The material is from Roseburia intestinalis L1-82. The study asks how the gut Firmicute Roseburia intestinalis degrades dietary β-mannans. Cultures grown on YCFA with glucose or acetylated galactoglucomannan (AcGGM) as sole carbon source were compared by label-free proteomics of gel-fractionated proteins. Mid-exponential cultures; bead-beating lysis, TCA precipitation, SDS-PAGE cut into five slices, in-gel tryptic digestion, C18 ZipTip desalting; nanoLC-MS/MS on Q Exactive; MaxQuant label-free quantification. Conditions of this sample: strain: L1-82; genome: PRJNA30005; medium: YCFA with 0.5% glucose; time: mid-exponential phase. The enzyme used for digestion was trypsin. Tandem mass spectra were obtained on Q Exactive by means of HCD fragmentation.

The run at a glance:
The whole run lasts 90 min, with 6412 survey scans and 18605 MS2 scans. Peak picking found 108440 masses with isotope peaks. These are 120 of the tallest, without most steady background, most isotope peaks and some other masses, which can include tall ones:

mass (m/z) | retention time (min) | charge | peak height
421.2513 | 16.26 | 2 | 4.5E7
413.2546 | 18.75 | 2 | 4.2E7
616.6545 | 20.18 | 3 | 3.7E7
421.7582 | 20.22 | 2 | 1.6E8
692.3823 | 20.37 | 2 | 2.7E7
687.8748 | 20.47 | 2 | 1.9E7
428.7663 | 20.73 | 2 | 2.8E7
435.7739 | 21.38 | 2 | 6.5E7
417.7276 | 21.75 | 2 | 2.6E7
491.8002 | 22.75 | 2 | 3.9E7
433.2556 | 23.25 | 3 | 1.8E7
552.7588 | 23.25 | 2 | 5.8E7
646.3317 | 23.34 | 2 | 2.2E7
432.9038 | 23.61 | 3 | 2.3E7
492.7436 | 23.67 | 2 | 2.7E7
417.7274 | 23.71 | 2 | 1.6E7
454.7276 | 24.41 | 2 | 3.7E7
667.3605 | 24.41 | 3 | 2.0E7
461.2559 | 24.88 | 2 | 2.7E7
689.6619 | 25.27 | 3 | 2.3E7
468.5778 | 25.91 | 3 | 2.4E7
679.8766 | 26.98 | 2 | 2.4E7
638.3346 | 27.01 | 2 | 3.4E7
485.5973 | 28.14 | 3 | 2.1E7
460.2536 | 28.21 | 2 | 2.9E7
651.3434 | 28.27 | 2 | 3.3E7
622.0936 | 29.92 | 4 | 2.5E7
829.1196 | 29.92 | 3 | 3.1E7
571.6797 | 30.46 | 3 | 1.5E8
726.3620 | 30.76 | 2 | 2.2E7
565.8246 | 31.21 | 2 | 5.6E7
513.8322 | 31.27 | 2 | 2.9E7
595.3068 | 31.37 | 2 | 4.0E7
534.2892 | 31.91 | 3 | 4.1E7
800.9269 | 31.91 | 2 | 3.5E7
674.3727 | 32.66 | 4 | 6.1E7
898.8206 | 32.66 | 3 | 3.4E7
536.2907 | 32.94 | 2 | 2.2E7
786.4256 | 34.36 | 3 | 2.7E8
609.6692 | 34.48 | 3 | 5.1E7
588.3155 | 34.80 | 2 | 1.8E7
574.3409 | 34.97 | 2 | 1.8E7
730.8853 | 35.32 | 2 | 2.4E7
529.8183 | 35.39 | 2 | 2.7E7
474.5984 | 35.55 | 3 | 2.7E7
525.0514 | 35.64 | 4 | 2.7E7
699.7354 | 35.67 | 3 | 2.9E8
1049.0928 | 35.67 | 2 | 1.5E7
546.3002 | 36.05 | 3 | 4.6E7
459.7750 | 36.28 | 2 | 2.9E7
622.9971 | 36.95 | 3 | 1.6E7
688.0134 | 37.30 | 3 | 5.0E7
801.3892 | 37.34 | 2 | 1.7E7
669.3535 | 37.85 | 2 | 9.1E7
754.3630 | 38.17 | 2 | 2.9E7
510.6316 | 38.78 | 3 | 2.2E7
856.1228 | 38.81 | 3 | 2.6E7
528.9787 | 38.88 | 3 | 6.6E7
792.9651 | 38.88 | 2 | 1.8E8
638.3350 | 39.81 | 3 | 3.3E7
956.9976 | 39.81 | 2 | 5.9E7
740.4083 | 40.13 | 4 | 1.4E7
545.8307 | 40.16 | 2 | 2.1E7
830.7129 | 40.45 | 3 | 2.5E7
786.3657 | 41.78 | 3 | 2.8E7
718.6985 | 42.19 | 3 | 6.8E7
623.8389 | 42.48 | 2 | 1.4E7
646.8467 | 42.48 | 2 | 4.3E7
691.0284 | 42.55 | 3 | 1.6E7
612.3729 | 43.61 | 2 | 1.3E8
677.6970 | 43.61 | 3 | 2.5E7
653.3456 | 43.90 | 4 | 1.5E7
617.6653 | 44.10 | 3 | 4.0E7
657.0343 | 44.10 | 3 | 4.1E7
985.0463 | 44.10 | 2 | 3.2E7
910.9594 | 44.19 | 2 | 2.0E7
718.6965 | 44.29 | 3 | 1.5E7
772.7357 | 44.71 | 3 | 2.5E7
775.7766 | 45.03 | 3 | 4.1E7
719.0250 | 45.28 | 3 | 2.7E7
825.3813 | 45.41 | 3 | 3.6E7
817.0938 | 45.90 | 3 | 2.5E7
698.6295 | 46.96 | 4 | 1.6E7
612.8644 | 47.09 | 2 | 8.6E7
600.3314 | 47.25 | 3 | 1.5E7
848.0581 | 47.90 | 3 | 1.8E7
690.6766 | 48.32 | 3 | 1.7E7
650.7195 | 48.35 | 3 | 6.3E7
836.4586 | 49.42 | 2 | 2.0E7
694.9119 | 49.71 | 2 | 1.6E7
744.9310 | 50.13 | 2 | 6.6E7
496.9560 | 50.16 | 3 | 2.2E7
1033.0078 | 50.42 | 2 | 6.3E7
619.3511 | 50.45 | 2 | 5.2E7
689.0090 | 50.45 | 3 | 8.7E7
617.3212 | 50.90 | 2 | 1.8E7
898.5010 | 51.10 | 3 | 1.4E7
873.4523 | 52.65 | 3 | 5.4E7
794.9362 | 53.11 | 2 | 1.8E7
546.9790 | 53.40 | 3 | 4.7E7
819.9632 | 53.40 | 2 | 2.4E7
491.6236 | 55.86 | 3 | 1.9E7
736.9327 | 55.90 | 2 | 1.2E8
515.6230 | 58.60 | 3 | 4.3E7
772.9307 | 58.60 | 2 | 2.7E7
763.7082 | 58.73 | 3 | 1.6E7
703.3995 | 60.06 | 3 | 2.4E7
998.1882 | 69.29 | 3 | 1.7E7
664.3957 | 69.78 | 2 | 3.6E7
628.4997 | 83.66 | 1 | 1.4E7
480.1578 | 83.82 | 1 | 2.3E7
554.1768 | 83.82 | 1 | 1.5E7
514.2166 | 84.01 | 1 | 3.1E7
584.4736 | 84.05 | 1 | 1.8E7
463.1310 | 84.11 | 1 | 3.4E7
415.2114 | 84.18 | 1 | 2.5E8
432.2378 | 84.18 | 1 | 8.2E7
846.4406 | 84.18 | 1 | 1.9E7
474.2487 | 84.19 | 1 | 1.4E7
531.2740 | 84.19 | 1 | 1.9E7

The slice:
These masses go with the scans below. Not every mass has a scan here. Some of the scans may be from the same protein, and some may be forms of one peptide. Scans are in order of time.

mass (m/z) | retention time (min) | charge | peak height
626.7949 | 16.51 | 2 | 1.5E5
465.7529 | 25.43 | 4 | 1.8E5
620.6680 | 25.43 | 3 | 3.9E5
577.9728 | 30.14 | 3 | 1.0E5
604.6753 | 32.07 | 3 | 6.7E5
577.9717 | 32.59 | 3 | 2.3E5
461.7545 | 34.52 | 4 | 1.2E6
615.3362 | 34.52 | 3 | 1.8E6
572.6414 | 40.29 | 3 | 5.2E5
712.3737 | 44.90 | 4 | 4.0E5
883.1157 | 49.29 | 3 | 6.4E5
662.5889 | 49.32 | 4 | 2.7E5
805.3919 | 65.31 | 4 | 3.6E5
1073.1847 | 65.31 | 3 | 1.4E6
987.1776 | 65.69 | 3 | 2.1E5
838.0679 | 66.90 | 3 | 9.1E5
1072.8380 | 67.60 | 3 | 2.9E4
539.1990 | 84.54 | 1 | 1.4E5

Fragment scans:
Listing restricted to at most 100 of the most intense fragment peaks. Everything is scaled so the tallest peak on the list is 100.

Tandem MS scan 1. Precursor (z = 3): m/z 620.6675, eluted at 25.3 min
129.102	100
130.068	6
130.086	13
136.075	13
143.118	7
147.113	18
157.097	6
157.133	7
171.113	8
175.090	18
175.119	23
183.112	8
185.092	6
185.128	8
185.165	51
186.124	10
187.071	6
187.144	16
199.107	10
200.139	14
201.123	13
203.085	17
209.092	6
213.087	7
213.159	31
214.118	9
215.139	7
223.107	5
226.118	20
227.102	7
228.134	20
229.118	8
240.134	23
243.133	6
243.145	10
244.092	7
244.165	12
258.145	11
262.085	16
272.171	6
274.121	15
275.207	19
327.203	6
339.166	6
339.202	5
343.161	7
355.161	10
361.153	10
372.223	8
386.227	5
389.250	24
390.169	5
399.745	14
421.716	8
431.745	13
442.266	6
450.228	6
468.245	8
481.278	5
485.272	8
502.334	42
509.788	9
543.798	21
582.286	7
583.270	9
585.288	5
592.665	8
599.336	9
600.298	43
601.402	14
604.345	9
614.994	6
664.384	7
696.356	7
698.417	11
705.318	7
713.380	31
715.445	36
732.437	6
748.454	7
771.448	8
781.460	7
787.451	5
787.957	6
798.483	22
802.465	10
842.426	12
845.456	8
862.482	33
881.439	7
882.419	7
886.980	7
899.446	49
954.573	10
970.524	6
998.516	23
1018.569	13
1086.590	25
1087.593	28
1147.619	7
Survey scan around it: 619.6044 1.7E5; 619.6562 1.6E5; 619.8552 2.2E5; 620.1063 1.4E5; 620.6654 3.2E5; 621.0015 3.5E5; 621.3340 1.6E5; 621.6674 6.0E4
Annotated peaks: 147.113: y1 | 275.207: y2 | 389.250: y3 | 502.334: y4 | 601.402: y5 | 715.445: y6 | 862.482: y7 | 431.745: y7^2 | 481.278: y8^2 | 1018.569: y9 | 509.788: y9^2 | 1147.619: y10 | 258.145: b2 | 485.272: b4 | 600.298: b5 | 713.380: b6 | 842.426: b7 | 421.716: b7^2 | 899.446: b8 | 450.228: b8^2 | 998.516: b9 | 129.102: y1-H2O | 130.086: y1-NH3 | 372.223: y3-NH3 | 698.417: y6-NH3 | 798.483: y7-CH4SO | 845.456: y7-NH3 | 399.745: y7-CH4SO^2 | 954.573: y9-CH4SO | 240.134: b2-H2O | 355.161: b3-NH3 | 468.245: b4-NH3 | 582.286: b5-H2O | 583.270: b5-NH3 | 696.356: b6-NH3 | 881.439: b8-H2O | 882.419: b8-NH3 | 970.524: a9 | 599.336: precursor-CH4SO^3 | 614.994: precursor-NH3^3 | 157.097: int GV | 185.165: int VL-CO | 186.124: int NV-CO | 187.071: int EG | 200.139: int NL-CO | 201.123: int LD-CO | 213.159: int VL | 214.118: int NV | 215.139: int IE-CO | 228.134: int NL | 229.118: int LD | 243.133: int IE | 243.145: int NK | 244.092: int EN | 262.085: int M[Oxidation]N | 327.203: int NVL | 343.161: int NLD | 361.153: int VM[Oxidation]N
ID: KENLDIEGVM[Oxidation]NVLNKK
Confidence in the match: near certain, 99%
Protein: Acetate kinase (ackA, C7GEX0)

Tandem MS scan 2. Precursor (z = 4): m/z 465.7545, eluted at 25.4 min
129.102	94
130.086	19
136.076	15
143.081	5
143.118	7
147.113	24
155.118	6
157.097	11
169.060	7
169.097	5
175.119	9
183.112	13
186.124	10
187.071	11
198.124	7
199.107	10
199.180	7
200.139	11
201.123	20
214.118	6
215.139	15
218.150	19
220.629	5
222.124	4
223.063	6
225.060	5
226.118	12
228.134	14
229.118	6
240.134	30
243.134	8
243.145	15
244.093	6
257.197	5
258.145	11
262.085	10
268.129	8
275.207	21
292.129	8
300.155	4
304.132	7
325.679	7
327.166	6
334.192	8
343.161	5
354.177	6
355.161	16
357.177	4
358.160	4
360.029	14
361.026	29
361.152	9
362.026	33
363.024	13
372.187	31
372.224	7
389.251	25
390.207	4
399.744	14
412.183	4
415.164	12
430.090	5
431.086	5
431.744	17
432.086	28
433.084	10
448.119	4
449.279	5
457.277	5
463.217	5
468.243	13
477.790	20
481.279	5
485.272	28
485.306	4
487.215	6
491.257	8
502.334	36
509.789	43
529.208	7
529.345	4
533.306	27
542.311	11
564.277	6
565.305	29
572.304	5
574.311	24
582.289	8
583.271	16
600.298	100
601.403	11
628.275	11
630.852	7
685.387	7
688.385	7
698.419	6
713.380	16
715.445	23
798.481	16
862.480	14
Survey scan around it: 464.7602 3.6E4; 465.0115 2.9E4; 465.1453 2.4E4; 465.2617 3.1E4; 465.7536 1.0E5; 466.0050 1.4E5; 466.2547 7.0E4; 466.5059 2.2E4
The same neutral mass as scan 1, at another charge and at about the same time. Shared peaks include scan 1's y3, y4, y5, y6, y7, y7^2, y8^2 and y9^2.
Annotated peaks: 147.113: y1 | 275.207: y2 | 389.251: y3 | 502.334: y4 | 601.403: y5 | 715.445: y6 | 862.480: y7 | 431.744: y7^2 | 481.279: y8^2 | 509.789: y9^2 | 574.311: y10^2 | 630.852: y11^2 | 258.145: b2 | 372.187: b3 | 485.272: b4 | 600.298: b5 | 713.380: b6 | 129.102: y1-H2O | 130.086: y1-NH3 | 257.197: y2-H2O | 372.224: y3-NH3 | 485.306: y4-NH3 | 698.419: y6-NH3 | 798.481: y7-CH4SO | 399.744: y7-CH4SO^2 | 449.279: y8-CH4SO^2 | 477.790: y9-CH4SO^2 | 542.311: y10-CH4SO^2 | 565.305: y10-H2O^2 | 240.134: b2-H2O | 354.177: b3-H2O | 355.161: b3-NH3 | 468.243: b4-NH3 | 582.289: b5-H2O | 583.271: b5-NH3 | 564.277: b10-H2O^2 | 457.277: a4 | 572.304: a5 | 685.387: a6 | 157.097: int GV | 169.060: int EG-H2O | 186.124: int NV-CO | 187.071: int EG | 200.139: int NL-CO | 201.123: int LD-CO | 214.118: int NV | 215.139: int IE-CO | 228.134: int NL | 229.118: int LD | 243.134: int IE | 243.145: int NK | 244.093: int EN | 262.085: int M[Oxidation]N | 300.155: int IEG | 304.132: int GVM[Oxidation] | 343.161: int NLD | 357.177: int ENL | 358.160: int DIE | 361.152: int VM[Oxidation]N
ID: KENLDIEGVM[Oxidation]NVLNKK
Confidence in the match: near certain, 99%
Protein: Acetate kinase (ackA, C7GEX0)

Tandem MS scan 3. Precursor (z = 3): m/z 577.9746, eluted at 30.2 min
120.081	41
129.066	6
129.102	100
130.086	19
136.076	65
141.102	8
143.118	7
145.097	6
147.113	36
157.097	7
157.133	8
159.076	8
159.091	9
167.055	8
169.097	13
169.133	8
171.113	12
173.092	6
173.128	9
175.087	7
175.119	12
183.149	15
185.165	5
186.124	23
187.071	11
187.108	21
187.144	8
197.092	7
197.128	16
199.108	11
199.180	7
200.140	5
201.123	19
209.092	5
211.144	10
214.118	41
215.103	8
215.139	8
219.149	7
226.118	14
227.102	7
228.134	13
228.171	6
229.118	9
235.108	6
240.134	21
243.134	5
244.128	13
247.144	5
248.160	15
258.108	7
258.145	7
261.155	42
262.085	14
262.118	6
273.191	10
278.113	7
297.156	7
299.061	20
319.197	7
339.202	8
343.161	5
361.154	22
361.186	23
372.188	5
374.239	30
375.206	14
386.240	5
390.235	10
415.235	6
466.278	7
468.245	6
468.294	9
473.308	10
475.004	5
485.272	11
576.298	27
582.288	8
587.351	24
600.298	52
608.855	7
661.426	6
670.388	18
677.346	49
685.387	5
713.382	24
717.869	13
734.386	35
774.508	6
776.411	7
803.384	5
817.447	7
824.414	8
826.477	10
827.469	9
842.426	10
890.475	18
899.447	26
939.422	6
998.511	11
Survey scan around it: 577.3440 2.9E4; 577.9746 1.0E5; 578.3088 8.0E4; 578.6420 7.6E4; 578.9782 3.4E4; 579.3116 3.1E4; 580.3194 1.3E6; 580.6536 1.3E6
Against scan 1, this peptide measures about 128.08 Da lighter. Shared peaks include scan 1's b2, b4, b5, b6, b7, b8, b9 and y1. Shifted by that mass: that scan's y9 to 890.475 (y8 here).
Annotated peaks: 147.113: y1 | 261.155: y2 | 374.239: y3 | 473.308: y4 | 587.351: y5 | 734.386: y6 | 890.475: y8 | 258.145: b2 | 372.188: b3 | 485.272: b4 | 600.298: b5 | 713.382: b6 | 842.426: b7 | 899.447: b8 | 998.511: b9 | 129.102: y1-H2O | 130.086: y1-NH3 | 244.128: y2-NH3 | 670.388: y6-CH4SO | 826.477: y8-CH4SO | 240.134: b2-H2O | 468.245: b4-NH3 | 582.288: b5-H2O | 824.414: b7-H2O | 685.387: a6 | 343.161: int NLD | 361.154: int VM[Oxidation]N
ID: KENLDIEGVM[Oxidation]NVLNK
Confidence in the match: near certain, 99%
Protein: Acetate kinase (ackA, C7GEX0)

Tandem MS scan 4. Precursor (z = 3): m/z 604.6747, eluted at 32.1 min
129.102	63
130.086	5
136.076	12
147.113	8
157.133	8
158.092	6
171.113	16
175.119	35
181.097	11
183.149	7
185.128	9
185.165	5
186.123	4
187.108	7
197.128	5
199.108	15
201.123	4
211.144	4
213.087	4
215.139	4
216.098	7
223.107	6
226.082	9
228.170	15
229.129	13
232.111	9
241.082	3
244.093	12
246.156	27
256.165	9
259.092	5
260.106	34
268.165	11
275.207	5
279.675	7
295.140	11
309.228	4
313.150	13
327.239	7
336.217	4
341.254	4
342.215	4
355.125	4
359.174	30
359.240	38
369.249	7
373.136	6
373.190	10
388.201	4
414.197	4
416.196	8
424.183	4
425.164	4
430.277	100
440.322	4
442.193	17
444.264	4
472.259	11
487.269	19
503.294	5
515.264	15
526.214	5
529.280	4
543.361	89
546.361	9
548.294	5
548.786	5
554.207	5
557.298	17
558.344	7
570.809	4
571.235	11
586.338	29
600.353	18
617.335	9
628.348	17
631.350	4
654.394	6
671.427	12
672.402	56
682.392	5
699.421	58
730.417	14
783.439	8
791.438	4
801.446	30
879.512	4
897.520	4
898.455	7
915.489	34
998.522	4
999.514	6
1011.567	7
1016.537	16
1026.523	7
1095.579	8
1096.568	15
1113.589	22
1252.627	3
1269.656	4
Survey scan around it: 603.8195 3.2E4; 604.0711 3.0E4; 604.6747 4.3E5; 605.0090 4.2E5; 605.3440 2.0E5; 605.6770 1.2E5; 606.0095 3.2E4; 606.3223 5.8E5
Annotated peaks: 175.119: y1 | 246.156: y2 | 359.240: y3 | 430.277: y4 | 543.361: y5 | 672.402: y6 | 801.446: y7 | 915.489: y8 | 1016.537: y9 | 1113.589: y10 | 557.298: y10^2 | 228.170: b2 | 327.239: b3 | 487.269: b4 | 586.338: b5 | 699.421: b6 | 897.520: b8 | 1011.567: b9 | 570.809: b10^2 | 1269.656: b11 | 158.092: y1-NH3 | 229.129: y2-NH3 | 342.215: y3-NH3 | 654.394: y6-H2O | 783.439: y7-H2O | 898.455: y8-NH3 | 998.522: y9-H2O | 999.514: y9-NH3 | 1095.579: y10-H2O | 1096.568: y10-NH3 | 548.294: y10-H2O^2 | 548.786: y10-NH3^2 | 211.144: b2-NH3 | 309.228: b3-H2O | 682.392: b6-NH3 | 879.512: b8-H2O | 1252.627: b11-NH3 | 558.344: a5 | 671.427: a6 | 157.133: int LA-CO | 171.113: int PT-CO | 181.097: int PT-H2O | 185.128: int LA | 199.108: int PT | 216.098: int TN | 226.082: int NE-H2O | 232.111: int VC[Carbamidomethyl]-CO | 241.082: int EE-H2O | 244.093: int NE | 256.165: int AIA | 259.092: int EE | 260.106: int VC[Carbamidomethyl] | 295.140: int PTN-H2O | 313.150: int PTN | 355.125: int NEE-H2O | 359.174: int VC[Carbamidomethyl]V | 369.249: int LAIA | 373.136: int NEE | 373.190: int C[Carbamidomethyl]VI | 388.201: int KVC[Carbamidomethyl] | 442.193: int PTNE | 472.259: int VC[Carbamidomethyl]VI | 571.235: int PTNEE
ID: VKVC[Carbamidomethyl]VIPTNEELAIAR
Confidence in the match: near certain, 98%
Protein: Acetate kinase (ackA, C7GEX0)

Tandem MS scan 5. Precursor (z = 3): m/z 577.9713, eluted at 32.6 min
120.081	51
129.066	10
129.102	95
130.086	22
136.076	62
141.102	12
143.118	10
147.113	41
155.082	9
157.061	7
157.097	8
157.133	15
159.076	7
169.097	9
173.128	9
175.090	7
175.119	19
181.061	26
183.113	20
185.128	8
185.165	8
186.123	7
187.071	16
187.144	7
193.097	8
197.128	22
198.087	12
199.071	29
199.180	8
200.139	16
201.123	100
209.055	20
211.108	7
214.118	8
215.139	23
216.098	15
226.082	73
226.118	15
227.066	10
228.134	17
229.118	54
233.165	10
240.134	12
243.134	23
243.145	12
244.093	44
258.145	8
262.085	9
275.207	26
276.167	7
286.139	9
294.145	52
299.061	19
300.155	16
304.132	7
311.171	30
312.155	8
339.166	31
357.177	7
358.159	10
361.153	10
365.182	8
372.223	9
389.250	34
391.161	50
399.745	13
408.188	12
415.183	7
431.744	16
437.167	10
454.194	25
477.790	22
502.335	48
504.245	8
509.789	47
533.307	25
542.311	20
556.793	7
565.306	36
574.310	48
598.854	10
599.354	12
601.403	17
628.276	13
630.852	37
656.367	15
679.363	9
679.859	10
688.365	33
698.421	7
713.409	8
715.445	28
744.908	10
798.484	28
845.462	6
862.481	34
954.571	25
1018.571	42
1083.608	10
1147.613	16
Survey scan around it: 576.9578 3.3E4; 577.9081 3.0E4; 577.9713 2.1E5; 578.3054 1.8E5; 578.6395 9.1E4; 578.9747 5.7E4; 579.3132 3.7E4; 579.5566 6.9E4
Against scan 1, the neutral mass is about 128.09 Da lighter. The peaks in common include that scan's y4, y5, y6, y7, y7^2, y9, y9^2 and y10. Shifted by that mass: scan 1's b4 to 357.177 (b3 here).
Annotated peaks: 147.113: y1 | 275.207: y2 | 389.250: y3 | 502.335: y4 | 601.403: y5 | 715.445: y6 | 862.481: y7 | 431.744: y7^2 | 1018.571: y9 | 509.789: y9^2 | 1147.613: y10 | 574.310: y10^2 | 630.852: y11^2 | 688.365: y12^2 | 744.908: y13^2 | 244.093: b2 | 357.177: b3 | 129.102: y1-H2O | 130.086: y1-NH3 | 372.223: y3-NH3 | 698.421: y6-NH3 | 798.484: y7-CH4SO | 845.462: y7-NH3 | 399.745: y7-CH4SO^2 | 954.571: y9-CH4SO | 477.790: y9-CH4SO^2 | 1083.608: y10-CH4SO | 542.311: y10-CH4SO^2 | 565.306: y10-H2O^2 | 598.854: y11-CH4SO^2 | 656.367: y12-CH4SO^2 | 679.363: y12-H2O^2 | 679.859: y12-NH3^2 | 226.082: b2-H2O | 227.066: b2-NH3 | 339.166: b3-H2O | 454.194: b4-H2O | 216.098: a2 | 286.139: int EGV | 300.155: int IEG | 304.132: int GVM[Oxidation] | 358.159: int DIE | 361.153: int VM[Oxidation]N | 415.183: int DIEG | 599.354: y11-CH4SO^2 iso1
ID: ENLDIEGVM[Oxidation]NVLNKK
Confidence in the match: near certain, 99%
Protein: Acetate kinase (ackA, C7GEX0)

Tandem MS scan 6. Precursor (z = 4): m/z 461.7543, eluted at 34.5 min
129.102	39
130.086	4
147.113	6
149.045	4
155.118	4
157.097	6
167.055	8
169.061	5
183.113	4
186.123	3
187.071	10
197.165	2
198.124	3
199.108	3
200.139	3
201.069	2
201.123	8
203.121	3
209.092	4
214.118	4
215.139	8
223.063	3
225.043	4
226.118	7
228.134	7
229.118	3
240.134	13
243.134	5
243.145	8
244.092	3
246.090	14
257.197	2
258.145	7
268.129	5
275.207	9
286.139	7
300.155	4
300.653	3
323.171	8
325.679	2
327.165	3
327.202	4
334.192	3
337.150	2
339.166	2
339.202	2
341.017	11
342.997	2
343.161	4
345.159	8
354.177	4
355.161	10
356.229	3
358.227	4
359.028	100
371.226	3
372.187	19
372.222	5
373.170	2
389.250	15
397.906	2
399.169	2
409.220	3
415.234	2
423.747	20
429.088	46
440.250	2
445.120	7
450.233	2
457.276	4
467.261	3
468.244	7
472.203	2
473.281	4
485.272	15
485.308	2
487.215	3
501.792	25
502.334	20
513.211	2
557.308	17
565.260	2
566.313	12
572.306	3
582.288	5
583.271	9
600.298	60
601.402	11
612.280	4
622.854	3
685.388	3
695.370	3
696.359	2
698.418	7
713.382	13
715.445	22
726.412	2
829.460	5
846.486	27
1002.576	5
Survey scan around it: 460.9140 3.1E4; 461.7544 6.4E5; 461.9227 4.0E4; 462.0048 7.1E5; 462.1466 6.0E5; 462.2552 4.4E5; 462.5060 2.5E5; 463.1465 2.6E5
Against scan 1, the neutral mass is about 15.99 Da lighter. The peaks in common include scan 1's b5, b6, y1, y2, y3, y4, y5 and y6. Shifted by that mass, divided by the ion's charge: that scan's y7 to 846.486, y7^2 to 423.747, y8^2 to 473.281, y9 to 1002.576, y9^2 to 501.792.
Annotated peaks: 147.113: y1 | 275.207: y2 | 389.250: y3 | 502.334: y4 | 601.402: y5 | 715.445: y6 | 358.227: y6^2 | 846.486: y7 | 423.747: y7^2 | 473.281: y8^2 | 1002.576: y9 | 501.792: y9^2 | 566.313: y10^2 | 622.854: y11^2 | 258.145: b2 | 372.187: b3 | 485.272: b4 | 600.298: b5 | 300.653: b5^2 | 713.382: b6 | 129.102: y1-H2O | 130.086: y1-NH3 | 257.197: y2-H2O | 372.222: y3-NH3 | 485.308: y4-NH3 | 698.418: y6-NH3 | 829.460: y7-NH3 | 415.234: y7-NH3^2 | 557.308: y10-H2O^2 | 240.134: b2-H2O | 354.177: b3-H2O | 355.161: b3-NH3 | 467.261: b4-H2O | 468.244: b4-NH3 | 582.288: b5-H2O | 583.271: b5-NH3 | 695.370: b6-H2O | 696.359: b6-NH3 | 457.276: a4 | 572.306: a5 | 685.388: a6 | 157.097: int GV | 169.061: int EG-H2O | 186.123: int NV-CO | 187.071: int EG | 200.139: int NL-CO | 201.123: int LD-CO | 214.118: int NV | 215.139: int IE-CO | 228.134: int NL | 229.118: int LD | 243.134: int IE | 243.145: int NK | 244.092: int EN | 246.090: int MN | 268.129: int EGV-H2O | 286.139: int EGV | 300.155: int IEG | 327.202: int NVL | 343.161: int NLD | 345.159: int VMN | 356.229: int LNK | 472.203: int ENLD
ID: KENLDIEGVMNVLNKK
Confidence in the match: near certain, 99%
Protein: Acetate kinase (ackA, C7GEX0)

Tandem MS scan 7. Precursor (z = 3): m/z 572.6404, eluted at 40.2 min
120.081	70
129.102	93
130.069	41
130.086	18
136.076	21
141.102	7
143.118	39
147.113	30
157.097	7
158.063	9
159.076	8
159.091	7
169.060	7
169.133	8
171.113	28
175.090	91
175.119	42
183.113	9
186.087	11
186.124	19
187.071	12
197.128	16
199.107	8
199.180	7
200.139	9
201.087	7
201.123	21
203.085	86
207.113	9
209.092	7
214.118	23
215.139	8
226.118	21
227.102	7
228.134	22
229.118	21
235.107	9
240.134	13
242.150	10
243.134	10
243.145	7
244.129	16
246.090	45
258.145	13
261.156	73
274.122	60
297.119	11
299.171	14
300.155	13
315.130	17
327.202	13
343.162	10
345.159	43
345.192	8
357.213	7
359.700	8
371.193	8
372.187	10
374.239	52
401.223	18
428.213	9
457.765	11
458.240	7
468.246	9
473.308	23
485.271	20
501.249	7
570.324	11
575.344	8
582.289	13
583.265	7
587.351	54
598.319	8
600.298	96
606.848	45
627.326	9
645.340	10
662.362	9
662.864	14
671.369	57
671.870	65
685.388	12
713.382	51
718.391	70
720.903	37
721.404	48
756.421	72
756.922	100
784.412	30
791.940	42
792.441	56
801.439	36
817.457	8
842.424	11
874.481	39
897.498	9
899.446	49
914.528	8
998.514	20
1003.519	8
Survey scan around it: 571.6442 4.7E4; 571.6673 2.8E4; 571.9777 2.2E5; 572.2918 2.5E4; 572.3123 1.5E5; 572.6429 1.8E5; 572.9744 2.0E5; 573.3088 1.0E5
Against scan 3, the neutral mass is about 16.00 Da lighter. The peaks in common include scan 3's b7, b8, b9, y1, y2, y3, y4 and y5. Shifted by that mass: that scan's y6 to 718.391, y8 to 874.481.
Annotated peaks: 147.113: y1 | 261.156: y2 | 374.239: y3 | 473.308: y4 | 587.351: y5 | 718.391: y6 | 359.700: y6^2 | 817.457: y7 | 874.481: y8 | 1003.519: y9 | 258.145: b2 | 372.187: b3 | 485.271: b4 | 600.298: b5 | 713.382: b6 | 842.424: b7 | 899.446: b8 | 998.514: b9 | 129.102: y1-H2O | 130.086: y1-NH3 | 243.145: y2-H2O | 244.129: y2-NH3 | 357.213: y3-NH3 | 570.324: y5-NH3 | 240.134: b2-H2O | 468.246: b4-NH3 | 582.289: b5-H2O | 685.388: a6 | 300.155: int IEG | 327.202: int NVL | 343.162: int NLD | 345.159: int VMN | 458.240: int MNVL
ID: KENLDIEGVMNVLNK
Confidence in the match: near certain, 99%
Protein: Acetate kinase (ackA, C7GEX0)

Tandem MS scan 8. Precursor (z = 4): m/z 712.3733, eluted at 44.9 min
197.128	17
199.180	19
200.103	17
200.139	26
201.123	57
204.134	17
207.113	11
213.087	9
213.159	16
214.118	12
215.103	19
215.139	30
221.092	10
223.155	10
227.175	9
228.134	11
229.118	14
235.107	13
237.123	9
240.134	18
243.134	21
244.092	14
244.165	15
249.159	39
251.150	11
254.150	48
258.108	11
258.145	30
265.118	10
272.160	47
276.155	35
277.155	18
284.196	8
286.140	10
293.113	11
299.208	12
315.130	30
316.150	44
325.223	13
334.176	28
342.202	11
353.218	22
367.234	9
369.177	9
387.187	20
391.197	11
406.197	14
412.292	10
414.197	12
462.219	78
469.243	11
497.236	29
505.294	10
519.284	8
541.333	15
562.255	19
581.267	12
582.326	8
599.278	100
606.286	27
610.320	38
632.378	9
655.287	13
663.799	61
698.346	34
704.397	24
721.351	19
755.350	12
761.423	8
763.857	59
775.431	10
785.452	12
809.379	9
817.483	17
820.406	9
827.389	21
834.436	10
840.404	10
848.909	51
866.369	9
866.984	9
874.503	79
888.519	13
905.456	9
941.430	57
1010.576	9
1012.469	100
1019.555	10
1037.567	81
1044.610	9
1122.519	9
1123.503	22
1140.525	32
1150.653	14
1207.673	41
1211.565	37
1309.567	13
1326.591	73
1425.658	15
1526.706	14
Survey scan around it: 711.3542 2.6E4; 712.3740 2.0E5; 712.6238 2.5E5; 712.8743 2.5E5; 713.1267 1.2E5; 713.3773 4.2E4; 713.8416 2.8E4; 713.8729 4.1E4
Annotated peaks: 276.155: y2 | 462.219: y4 | 599.278: y5 | 698.346: y6 | 827.389: y7 | 414.197: y7^2 | 941.430: y8 | 1012.469: y9 | 1140.525: y10 | 1211.565: y11 | 606.286: y11^2 | 1326.591: y12 | 663.799: y12^2 | 1425.658: y13 | 1526.706: y14 | 763.857: y14^2 | 820.406: y15^2 | 848.909: y16^2 | 905.456: y17^2 | 200.139: b2 | 299.208: b3 | 412.292: b4 | 541.333: b5 | 704.397: b6 | 817.483: b7 | 874.503: b8 | 1037.567: b9 | 519.284: b9^2 | 1150.653: b10 | 1207.673: b11 | 258.145: y2-H2O | 387.187: y3-H2O | 581.267: y5-H2O | 809.379: y7-H2O | 1122.519: y10-H2O | 1123.503: y10-NH3 | 562.255: y10-NH3^2 | 1309.567: y12-NH3 | 655.287: y12-NH3^2 | 755.350: y14-NH3^2 | 840.404: y16-NH3^2 | 1019.555: b9-H2O | 197.128: int IT-H2O | 200.103: int AQ | 201.123: int TV | 213.159: int VL | 215.103: int VD | 215.139: int IT | 221.092: int GY | 229.118: int EV | 243.134: int LE | 244.092: int NE | 249.159: int YL-CO | 254.150: int GIT-H2O | 265.118: int EY-CO | 272.160: int GIT | 277.155: int YL | 284.196: int LGI | 286.140: int VDA | 293.113: int EY | 315.130: int DAQ | 316.150: int TVD | 334.176: int YLG | 342.202: int VLE | 391.197: int GYLG | 406.197: int LEY | 497.236: int YLGY
ID: AKVLEYLGYLGITVDAQANEVHGEEK
Confidence in the match: near certain, 99%
Protein: Acetate kinase (ackA, C7GEX0)

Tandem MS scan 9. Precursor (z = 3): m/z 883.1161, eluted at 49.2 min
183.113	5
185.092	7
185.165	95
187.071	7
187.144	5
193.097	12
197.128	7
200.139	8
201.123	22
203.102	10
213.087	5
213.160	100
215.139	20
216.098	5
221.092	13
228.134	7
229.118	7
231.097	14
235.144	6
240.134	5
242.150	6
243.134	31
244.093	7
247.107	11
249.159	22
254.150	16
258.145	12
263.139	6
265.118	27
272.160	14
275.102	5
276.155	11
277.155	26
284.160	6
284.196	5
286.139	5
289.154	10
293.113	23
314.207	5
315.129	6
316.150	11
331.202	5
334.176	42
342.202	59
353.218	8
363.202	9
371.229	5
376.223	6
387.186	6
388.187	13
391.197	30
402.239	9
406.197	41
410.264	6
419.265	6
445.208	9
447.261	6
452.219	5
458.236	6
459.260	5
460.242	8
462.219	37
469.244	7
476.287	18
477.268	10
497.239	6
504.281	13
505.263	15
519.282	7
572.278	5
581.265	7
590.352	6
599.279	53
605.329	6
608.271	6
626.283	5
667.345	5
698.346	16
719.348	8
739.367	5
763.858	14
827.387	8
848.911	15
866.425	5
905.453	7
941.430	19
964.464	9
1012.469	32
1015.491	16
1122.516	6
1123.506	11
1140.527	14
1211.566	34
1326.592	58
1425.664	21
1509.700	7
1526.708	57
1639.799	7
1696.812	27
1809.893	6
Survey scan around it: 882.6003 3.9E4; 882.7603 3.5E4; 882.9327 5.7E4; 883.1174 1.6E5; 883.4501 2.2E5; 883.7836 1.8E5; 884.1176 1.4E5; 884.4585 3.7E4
Compared with scan 8, the neutral mass is about 199.14 Da lighter. Recurring here: scan 8's y10, y11, y12, y13, y14, y14^2, y16^2 and y17^2. Shifted by that mass: that scan's b4 to 213.160 (b2 here), b5 to 342.202 (b3 here), b6 to 505.263 (b4 here).
Annotated peaks: 276.155: y2 | 203.102: y3^2 | 462.219: y4 | 599.279: y5 | 698.346: y6 | 827.387: y7 | 941.430: y8 | 1012.469: y9 | 1140.527: y10 | 1211.566: y11 | 1326.592: y12 | 1425.664: y13 | 1526.708: y14 | 763.858: y14^2 | 1639.799: y15 | 1696.812: y16 | 848.911: y16^2 | 1809.893: y17 | 905.453: y17^2 | 1015.491: y19^2 | 213.160: b2 | 342.202: b3 | 505.263: b4 | 258.145: y2-H2O | 387.186: y3-H2O | 581.265: y5-H2O | 1122.516: y10-H2O | 1123.506: y10-NH3 | 185.165: a2 | 314.207: a3 | 477.268: a4 | 183.113: int TV-H2O | 187.071: int DA | 187.144: int IT-CO | 193.097: int GY-CO | 197.128: int IT-H2O | 201.123: int TV | 215.139: int IT | 216.098: int NE-CO | 221.092: int GY | 229.118: int EV | 243.134: int LE | 244.093: int NE | 249.159: int YL-CO | 254.150: int GIT-H2O | 265.118: int EY-CO | 272.160: int GIT | 275.102: int EY-H2O | 277.155: int YL | 284.196: int LGI | 286.139: int VDA | 293.113: int EY | 315.129: int DAQ | 316.150: int TVD | 334.176: int YLG | 371.229: int GITV | 388.187: int LEY-H2O | 391.197: int GYLG | 406.197: int LEY | 447.261: int LGYL | 497.239: int YLGY | 519.282: int LEYL
ID: VLEYLGYLGITVDAQANEVHGEEK
Confidence in the match: near certain, 99%
Protein: Acetate kinase (ackA, C7GEX0)

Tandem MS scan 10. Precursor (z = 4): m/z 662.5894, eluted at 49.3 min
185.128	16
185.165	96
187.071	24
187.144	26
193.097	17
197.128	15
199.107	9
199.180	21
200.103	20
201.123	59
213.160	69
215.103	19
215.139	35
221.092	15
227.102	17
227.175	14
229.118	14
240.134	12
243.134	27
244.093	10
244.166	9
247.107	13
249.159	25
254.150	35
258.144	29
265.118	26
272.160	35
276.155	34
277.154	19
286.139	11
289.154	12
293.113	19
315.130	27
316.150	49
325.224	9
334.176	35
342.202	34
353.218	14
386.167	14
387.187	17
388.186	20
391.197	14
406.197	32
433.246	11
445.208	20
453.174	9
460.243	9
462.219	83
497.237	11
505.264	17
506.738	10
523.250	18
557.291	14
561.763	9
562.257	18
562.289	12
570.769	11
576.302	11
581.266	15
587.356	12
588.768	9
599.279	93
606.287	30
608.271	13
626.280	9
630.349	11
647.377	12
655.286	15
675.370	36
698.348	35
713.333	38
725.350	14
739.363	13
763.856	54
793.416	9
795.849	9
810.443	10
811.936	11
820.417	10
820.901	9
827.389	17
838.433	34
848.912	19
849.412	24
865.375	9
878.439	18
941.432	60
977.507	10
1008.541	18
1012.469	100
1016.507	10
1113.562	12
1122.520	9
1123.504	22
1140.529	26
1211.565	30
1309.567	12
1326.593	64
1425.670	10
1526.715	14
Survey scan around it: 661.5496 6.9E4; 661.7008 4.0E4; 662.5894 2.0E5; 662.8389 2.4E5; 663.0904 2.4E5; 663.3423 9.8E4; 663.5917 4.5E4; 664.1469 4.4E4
The same neutral mass as scan 9, at another charge and at about the same time. Shared peaks include that scan's y9, y10, y11, y12, y13, y14, y14^2 and y16^2.
Annotated peaks: 276.155: y2 | 462.219: y4 | 599.279: y5 | 698.348: y6 | 827.389: y7 | 941.432: y8 | 1012.469: y9 | 506.738: y9^2 | 1140.529: y10 | 570.769: y10^2 | 1211.565: y11 | 606.287: y11^2 | 1326.593: y12 | 1425.670: y13 | 713.333: y13^2 | 1526.715: y14 | 763.856: y14^2 | 848.912: y16^2 | 213.160: b2 | 342.202: b3 | 505.264: b4 | 675.370: b6 | 838.433: b7 | 1008.541: b9 | 258.144: y2-H2O | 387.187: y3-H2O | 581.266: y5-H2O | 1122.520: y10-H2O | 1123.504: y10-NH3 | 561.763: y10-H2O^2 | 562.257: y10-NH3^2 | 1309.567: y12-NH3 | 655.286: y12-NH3^2 | 820.417: b7-H2O | 1113.562: b21-NH3^2 | 185.165: a2 | 647.377: a6 | 810.443: a7 | 187.071: int DA | 187.144: int IT-CO | 193.097: int GY-CO | 197.128: int IT-H2O | 200.103: int AQ | 201.123: int TV | 215.103: int VD | 215.139: int IT | 221.092: int GY | 229.118: int EV | 243.134: int LE | 244.093: int NE | 249.159: int YL-CO | 254.150: int GIT-H2O | 265.118: int EY-CO | 272.160: int GIT | 277.154: int YL | 286.139: int VDA | 293.113: int EY | 315.130: int DAQ | 316.150: int TVD | 334.176: int YLG | 386.167: int DAQA | 388.186: int LEY-H2O | 391.197: int GYLG | 406.197: int LEY | 453.174: int HGEE | 497.237: int YLGY | 849.412: y16^2 iso1
ID: VLEYLGYLGITVDAQANEVHGEEK
Confidence in the match: near certain, 99%
Protein: Acetate kinase (ackA, C7GEX0)

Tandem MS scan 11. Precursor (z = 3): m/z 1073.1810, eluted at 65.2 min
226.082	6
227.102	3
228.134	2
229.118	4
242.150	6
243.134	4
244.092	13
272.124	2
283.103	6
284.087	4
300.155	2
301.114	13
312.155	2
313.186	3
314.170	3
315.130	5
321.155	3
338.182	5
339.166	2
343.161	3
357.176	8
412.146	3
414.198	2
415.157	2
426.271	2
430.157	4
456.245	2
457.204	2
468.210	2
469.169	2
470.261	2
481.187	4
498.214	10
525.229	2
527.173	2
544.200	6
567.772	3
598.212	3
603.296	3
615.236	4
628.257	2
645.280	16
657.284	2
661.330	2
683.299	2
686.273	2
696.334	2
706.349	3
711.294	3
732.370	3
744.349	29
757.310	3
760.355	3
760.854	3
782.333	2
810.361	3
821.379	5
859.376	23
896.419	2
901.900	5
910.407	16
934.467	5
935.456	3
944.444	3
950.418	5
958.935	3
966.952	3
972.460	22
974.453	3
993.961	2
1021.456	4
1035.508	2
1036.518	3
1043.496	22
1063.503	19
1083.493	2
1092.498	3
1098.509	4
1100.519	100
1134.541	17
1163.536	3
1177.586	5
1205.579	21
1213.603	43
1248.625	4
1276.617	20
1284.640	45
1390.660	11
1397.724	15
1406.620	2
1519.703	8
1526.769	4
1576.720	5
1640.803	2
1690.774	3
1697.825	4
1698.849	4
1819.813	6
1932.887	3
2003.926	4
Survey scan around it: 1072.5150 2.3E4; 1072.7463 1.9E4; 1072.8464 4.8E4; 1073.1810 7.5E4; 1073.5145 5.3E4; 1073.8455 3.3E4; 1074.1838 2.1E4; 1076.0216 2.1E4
Annotated peaks: 338.182: y2 | 498.214: y3 | 645.280: y4 | 744.349: y5 | 859.376: y6 | 972.460: y7 | 1043.496: y8 | 1100.519: y9 | 1213.603: y10 | 1284.640: y11 | 1397.724: y12 | 1526.769: y13 | 1640.803: y14 | 1697.825: y15 | 706.349: b6 | 821.379: b7 | 934.467: b8 | 1063.503: b9 | 1134.541: b10 | 567.772: b10^2 | 1205.579: b11 | 603.296: b11^2 | 1276.617: b12 | 1390.660: b13 | 1519.703: b14 | 760.355: b14^2 | 1576.720: b15 | 1690.774: b16 | 1819.813: b17 | 910.407: b17^2 | 1932.887: b18 | 966.952: b18^2 | 2003.926: b19 | 321.155: y2-NH3 | 481.187: y3-NH3 | 628.257: y4-NH3 | 1083.493: y9-NH3 | 901.900: b17-NH3^2 | 993.961: b19-NH3^2 | 1035.508: a9 | 1177.586: a11 | 1248.625: a12 | 226.082: int NE-H2O | 229.118: int DL | 242.150: int AIG | 243.134: int LE | 244.092: int NE | 272.124: int EAA | 283.103: int NEG-H2O | 300.155: int AID | 301.114: int NEG | 313.186: int AIGA | 314.170: int LEA | 315.130: int ANE | 339.166: int NEL-H2O | 343.161: int EAAA | 357.176: int NEL | 414.198: int GNEL | 415.157: int NEGN | 430.157: int EGNE | 760.854: b14^2 iso1 | 1036.518: a9 iso1
ID: LSSDFRDLEAAANEGNELAIGAIDVFC[Carbamidomethyl]YR at M+1
Confidence in the match: near certain, 99%
Protein: Acetate kinase (ackA, C7GEX0)

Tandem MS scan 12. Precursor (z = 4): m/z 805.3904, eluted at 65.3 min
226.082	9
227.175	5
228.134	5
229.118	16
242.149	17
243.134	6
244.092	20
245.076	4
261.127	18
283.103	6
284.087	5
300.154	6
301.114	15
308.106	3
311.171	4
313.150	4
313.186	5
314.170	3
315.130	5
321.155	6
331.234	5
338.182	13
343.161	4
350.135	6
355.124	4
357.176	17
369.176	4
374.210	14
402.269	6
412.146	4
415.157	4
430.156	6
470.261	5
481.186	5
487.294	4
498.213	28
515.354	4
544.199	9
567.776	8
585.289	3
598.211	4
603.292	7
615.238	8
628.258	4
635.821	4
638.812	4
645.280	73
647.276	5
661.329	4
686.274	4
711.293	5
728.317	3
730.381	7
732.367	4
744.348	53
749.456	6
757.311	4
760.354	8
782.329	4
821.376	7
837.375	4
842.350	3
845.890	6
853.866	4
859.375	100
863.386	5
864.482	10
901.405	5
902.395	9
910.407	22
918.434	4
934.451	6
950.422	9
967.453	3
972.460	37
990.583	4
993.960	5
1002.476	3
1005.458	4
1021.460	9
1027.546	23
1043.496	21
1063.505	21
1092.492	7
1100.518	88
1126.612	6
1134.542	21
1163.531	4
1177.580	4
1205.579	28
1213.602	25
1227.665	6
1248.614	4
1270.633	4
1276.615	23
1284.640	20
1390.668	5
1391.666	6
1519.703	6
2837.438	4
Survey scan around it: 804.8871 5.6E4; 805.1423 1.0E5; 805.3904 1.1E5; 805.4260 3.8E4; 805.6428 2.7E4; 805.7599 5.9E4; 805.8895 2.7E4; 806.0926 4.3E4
Annotated peaks: 338.182: y2 | 498.213: y3 | 645.280: y4 | 744.348: y5 | 859.375: y6 | 972.460: y7 | 1043.496: y8 | 1100.518: y9 | 1213.602: y10 | 1284.640: y11 | 821.376: b7 | 1063.505: b9 | 1134.542: b10 | 567.776: b10^2 | 1205.579: b11 | 603.292: b11^2 | 1276.615: b12 | 638.812: b12^2 | 1390.668: b13 | 1519.703: b14 | 760.354: b14^2 | 845.890: b16^2 | 910.407: b17^2 | 1002.476: b19^2 | 321.155: y2-NH3 | 481.186: y3-NH3 | 628.258: y4-NH3 | 842.350: y6-NH3 | 837.375: b16-NH3^2 | 901.405: b17-H2O^2 | 993.960: b19-NH3^2 | 1177.580: a11 | 1248.614: a12 | 226.082: int NE-H2O | 229.118: int DL | 242.149: int AIG | 243.134: int LE | 244.092: int NE | 283.103: int NEG-H2O | 300.154: int AID | 301.114: int NEG | 308.106: int FC[Carbamidomethyl] | 313.186: int AIGA | 314.170: int LEA | 315.130: int ANE | 343.161: int EAAA | 350.135: int SDF | 357.176: int NEL | 415.157: int NEGN | 430.156: int EGNE | 1391.666: b13 iso1
ID: LSSDFRDLEAAANEGNELAIGAIDVFC[Carbamidomethyl]YR at M+2
Confidence in the match: near certain, 99%
Protein: Acetate kinase (ackA, C7GEX0)

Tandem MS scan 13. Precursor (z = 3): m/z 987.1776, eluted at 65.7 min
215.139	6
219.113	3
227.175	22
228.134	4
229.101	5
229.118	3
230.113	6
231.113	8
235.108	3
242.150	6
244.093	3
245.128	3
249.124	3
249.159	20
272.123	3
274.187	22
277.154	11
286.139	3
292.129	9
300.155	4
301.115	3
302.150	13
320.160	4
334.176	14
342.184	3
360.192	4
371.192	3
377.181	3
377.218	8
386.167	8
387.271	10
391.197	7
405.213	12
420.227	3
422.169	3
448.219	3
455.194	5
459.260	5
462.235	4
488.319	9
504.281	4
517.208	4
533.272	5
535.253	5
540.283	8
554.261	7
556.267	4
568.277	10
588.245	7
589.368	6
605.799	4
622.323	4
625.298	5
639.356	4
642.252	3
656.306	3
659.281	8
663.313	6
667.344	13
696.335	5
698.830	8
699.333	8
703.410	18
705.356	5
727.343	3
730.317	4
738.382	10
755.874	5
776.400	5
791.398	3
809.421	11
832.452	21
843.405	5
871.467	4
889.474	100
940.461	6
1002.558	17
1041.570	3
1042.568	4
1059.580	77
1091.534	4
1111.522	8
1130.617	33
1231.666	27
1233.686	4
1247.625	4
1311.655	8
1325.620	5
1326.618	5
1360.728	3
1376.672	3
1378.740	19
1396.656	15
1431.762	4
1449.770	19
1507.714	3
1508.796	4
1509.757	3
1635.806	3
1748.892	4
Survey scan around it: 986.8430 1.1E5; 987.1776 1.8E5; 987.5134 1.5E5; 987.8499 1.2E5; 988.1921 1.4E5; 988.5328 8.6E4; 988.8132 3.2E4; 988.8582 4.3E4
Annotated peaks: 274.187: y2 | 387.271: y3 | 488.319: y4 | 589.368: y5 | 703.410: y6 | 832.452: y7 | 889.474: y8 | 1002.558: y9 | 1059.580: y10 | 1130.617: y11 | 1231.666: y12 | 1378.740: y13 | 1449.770: y14 | 277.154: b2 | 334.176: b3 | 405.213: b4 | 568.277: b5 | 667.344: b6 | 738.382: b7 | 809.421: b8 | 940.461: b9 | 1111.522: b11 | 1325.620: b13 | 1396.656: b14 | 871.467: y8-H2O | 1041.570: y10-H2O | 1360.728: y13-H2O | 1431.762: y14-H2O | 249.159: a2 | 377.218: a4 | 540.283: a5 | 215.139: int TI | 219.113: int AF | 228.134: int GIG | 230.113: int TAG | 231.113: int FT-H2O | 235.108: int AY | 242.150: int IGA | 244.093: int EN | 249.124: int FT | 272.123: int GVD | 286.139: int VDA | 292.129: int GAY | 300.155: int DAI | 301.115: int GEN | 302.150: int AFT-H2O | 320.160: int AFT | 371.192: int DAIA | 377.181: int FTAG | 386.167: int NGVD | 391.197: int GAYV | 1042.568: y10-H2O iso1 | 1326.618: b13 iso1
ID: YIGAYVAAMNGVDAIAFTAGIGENTTIVR at M+1
Confidence in the match: near certain, 99%
Protein: Acetate kinase (ackA, C7GEX0)

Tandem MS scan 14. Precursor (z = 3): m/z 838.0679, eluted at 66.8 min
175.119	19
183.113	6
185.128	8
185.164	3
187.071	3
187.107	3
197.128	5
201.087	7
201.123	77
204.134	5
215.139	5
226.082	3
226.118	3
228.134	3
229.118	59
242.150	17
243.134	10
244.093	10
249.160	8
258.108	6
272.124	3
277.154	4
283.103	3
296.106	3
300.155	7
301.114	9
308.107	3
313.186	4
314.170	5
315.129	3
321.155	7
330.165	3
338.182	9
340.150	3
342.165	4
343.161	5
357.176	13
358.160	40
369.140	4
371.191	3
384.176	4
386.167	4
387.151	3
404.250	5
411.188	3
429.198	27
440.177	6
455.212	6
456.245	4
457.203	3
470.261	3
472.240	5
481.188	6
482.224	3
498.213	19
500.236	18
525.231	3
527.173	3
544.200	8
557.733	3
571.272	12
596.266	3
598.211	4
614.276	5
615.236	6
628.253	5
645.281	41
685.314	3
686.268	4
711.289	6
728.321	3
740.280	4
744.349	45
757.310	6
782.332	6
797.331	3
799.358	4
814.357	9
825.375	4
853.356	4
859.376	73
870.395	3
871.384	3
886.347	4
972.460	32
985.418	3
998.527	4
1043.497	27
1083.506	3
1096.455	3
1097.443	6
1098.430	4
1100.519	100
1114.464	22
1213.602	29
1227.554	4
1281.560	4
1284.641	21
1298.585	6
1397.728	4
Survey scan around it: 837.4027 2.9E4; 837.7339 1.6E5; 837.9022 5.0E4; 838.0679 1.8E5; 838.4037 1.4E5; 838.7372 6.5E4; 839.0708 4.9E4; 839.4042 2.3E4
Annotated peaks: 175.119: y1 | 338.182: y2 | 498.213: y3 | 645.281: y4 | 744.349: y5 | 859.376: y6 | 972.460: y7 | 1043.497: y8 | 1100.519: y9 | 1213.602: y10 | 1284.641: y11 | 1397.728: y12 | 229.118: b2 | 358.160: b3 | 429.198: b4 | 500.236: b5 | 571.272: b6 | 685.314: b7 | 814.357: b8 | 871.384: b9 | 985.418: b10 | 1114.464: b11 | 1227.554: b12 | 1298.585: b13 | 321.155: y2-NH3 | 481.188: y3-NH3 | 628.253: y4-NH3 | 340.150: b3-H2O | 411.188: b4-H2O | 482.224: b5-H2O | 797.331: b8-NH3 | 1096.455: b11-H2O | 1097.443: b11-NH3 | 1281.560: b13-NH3 | 201.123: a2 | 330.165: a3 | 472.240: a5 | 185.128: int LA | 187.071: int EG | 201.087: int EA | 215.139: int LE-CO | 226.082: int NE-H2O | 242.150: int AIG | 243.134: int LE | 244.093: int NE | 272.124: int EAA | 283.103: int NEG-H2O | 300.155: int AID | 301.114: int NEG | 308.107: int FC[Carbamidomethyl] | 313.186: int AIGA | 314.170: int LEA | 315.129: int ANE | 343.161: int EAAA | 357.176: int NEL | 386.167: int AANE
ID: DLEAAANEGNELAIGAIDVFC[Carbamidomethyl]YR at M+1
Confidence in the match: near certain, 99%
Protein: Acetate kinase (ackA, C7GEX0)

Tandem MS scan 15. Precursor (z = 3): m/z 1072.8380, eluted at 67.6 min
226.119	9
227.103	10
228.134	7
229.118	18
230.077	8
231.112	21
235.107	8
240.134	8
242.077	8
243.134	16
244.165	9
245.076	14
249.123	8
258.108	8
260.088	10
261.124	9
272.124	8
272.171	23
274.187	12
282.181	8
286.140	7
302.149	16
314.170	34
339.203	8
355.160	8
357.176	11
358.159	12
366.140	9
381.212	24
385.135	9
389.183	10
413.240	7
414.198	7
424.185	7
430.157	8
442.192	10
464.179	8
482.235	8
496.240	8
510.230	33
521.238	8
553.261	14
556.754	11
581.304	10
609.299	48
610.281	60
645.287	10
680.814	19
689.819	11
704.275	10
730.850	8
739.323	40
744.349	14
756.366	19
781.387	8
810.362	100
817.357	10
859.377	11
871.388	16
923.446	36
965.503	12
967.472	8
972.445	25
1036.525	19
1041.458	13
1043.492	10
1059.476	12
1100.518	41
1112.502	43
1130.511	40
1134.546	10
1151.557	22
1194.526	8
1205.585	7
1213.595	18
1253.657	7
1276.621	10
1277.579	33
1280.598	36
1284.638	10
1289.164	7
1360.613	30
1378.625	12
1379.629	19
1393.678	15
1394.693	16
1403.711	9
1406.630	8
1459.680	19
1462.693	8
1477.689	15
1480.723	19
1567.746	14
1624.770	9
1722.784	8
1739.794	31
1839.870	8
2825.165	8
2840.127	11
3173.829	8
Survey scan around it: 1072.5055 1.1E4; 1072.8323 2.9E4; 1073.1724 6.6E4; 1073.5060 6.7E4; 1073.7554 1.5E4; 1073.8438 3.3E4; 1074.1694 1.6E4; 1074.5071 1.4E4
Annotated peaks: 381.212: y3 | 496.240: y4 | 553.261: y5 | 610.281: y6 | 739.323: y7 | 810.362: y8 | 923.446: y9 | 1036.525: y10 | 1151.557: y11 | 1280.598: y12 | 1393.678: y13 | 1480.723: y14 | 1567.746: y15 | 1624.770: y16 | 1043.492: y20^2 | 260.088: b3 | 510.230: b5 | 609.299: b6 | 756.366: b7 | 871.388: b8 | 972.445: b9 | 1059.476: b10 | 1130.511: b11 | 1277.579: b12 | 1378.625: b13 | 689.819: b13^2 | 1477.689: b14 | 1462.693: y14-H2O | 242.077: b3-H2O | 355.160: b4-H2O | 1041.458: b10-H2O | 521.238: b10-H2O^2 | 1112.502: b11-H2O | 556.754: b11-H2O^2 | 680.814: b13-H2O^2 | 1459.680: b14-H2O | 482.235: a5 | 581.304: a6 | 229.118: int DL | 230.077: int GGD | 231.112: int FT-H2O | 235.107: int YA | 243.134: int LE | 245.076: int ED | 249.123: int FT | 258.108: int AEG | 314.170: int IAE | 358.159: int LED | 413.240: int DLIA | 1379.629: b13 iso1 | 1394.693: y13 iso1
ID: DGSLHVFDTSAFTVNGSSLEDLIAEGGDYAK at M+1
Confidence in the match: very likely, 90%
Protein: Basic membrane protein (ROSINTL182_07834, C7GD32)

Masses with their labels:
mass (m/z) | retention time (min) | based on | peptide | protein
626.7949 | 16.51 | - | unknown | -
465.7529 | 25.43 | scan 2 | KENLDIEGVM[Oxidation]NVLNKK | ackA
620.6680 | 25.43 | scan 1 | KENLDIEGVM[Oxidation]NVLNKK | ackA
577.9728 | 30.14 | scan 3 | KENLDIEGVM[Oxidation]NVLNK | ackA
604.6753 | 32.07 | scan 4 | VKVC[Carbamidomethyl]VIPTNEELAIAR | ackA
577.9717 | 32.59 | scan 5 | ENLDIEGVM[Oxidation]NVLNKK | ackA
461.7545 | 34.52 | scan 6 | KENLDIEGVMNVLNKK | ackA
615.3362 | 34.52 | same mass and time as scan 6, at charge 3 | KENLDIEGVMNVLNKK | ackA
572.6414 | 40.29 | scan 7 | KENLDIEGVMNVLNK | ackA
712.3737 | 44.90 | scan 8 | AKVLEYLGYLGITVDAQANEVHGEEK | ackA
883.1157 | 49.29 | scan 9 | VLEYLGYLGITVDAQANEVHGEEK | ackA
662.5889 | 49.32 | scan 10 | VLEYLGYLGITVDAQANEVHGEEK | ackA
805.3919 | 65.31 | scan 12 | LSSDFRDLEAAANEGNELAIGAIDVFC[Carbamidomethyl]YR at M+2 | ackA
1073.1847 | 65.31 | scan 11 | LSSDFRDLEAAANEGNELAIGAIDVFC[Carbamidomethyl]YR at M+1 | ackA
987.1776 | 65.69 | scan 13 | YIGAYVAAMNGVDAIAFTAGIGENTTIVR at M+1 | ackA
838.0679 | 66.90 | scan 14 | DLEAAANEGNELAIGAIDVFC[Carbamidomethyl]YR at M+1 | ackA
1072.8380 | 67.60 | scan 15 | DGSLHVFDTSAFTVNGSSLEDLIAEGGDYAK at M+1 | Basic membrane protein (C7GD32)
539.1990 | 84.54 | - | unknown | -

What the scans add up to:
- Scans 1, 2, 3, 4, 5, 6, 7, 8, 9, 10, 11, 12, 13 and 14: 9 peptides of Acetate kinase (ackA, C7GEX0). These scans cover residues 255-270, 279-307, 311-365 and 374-389 of its 396 residues.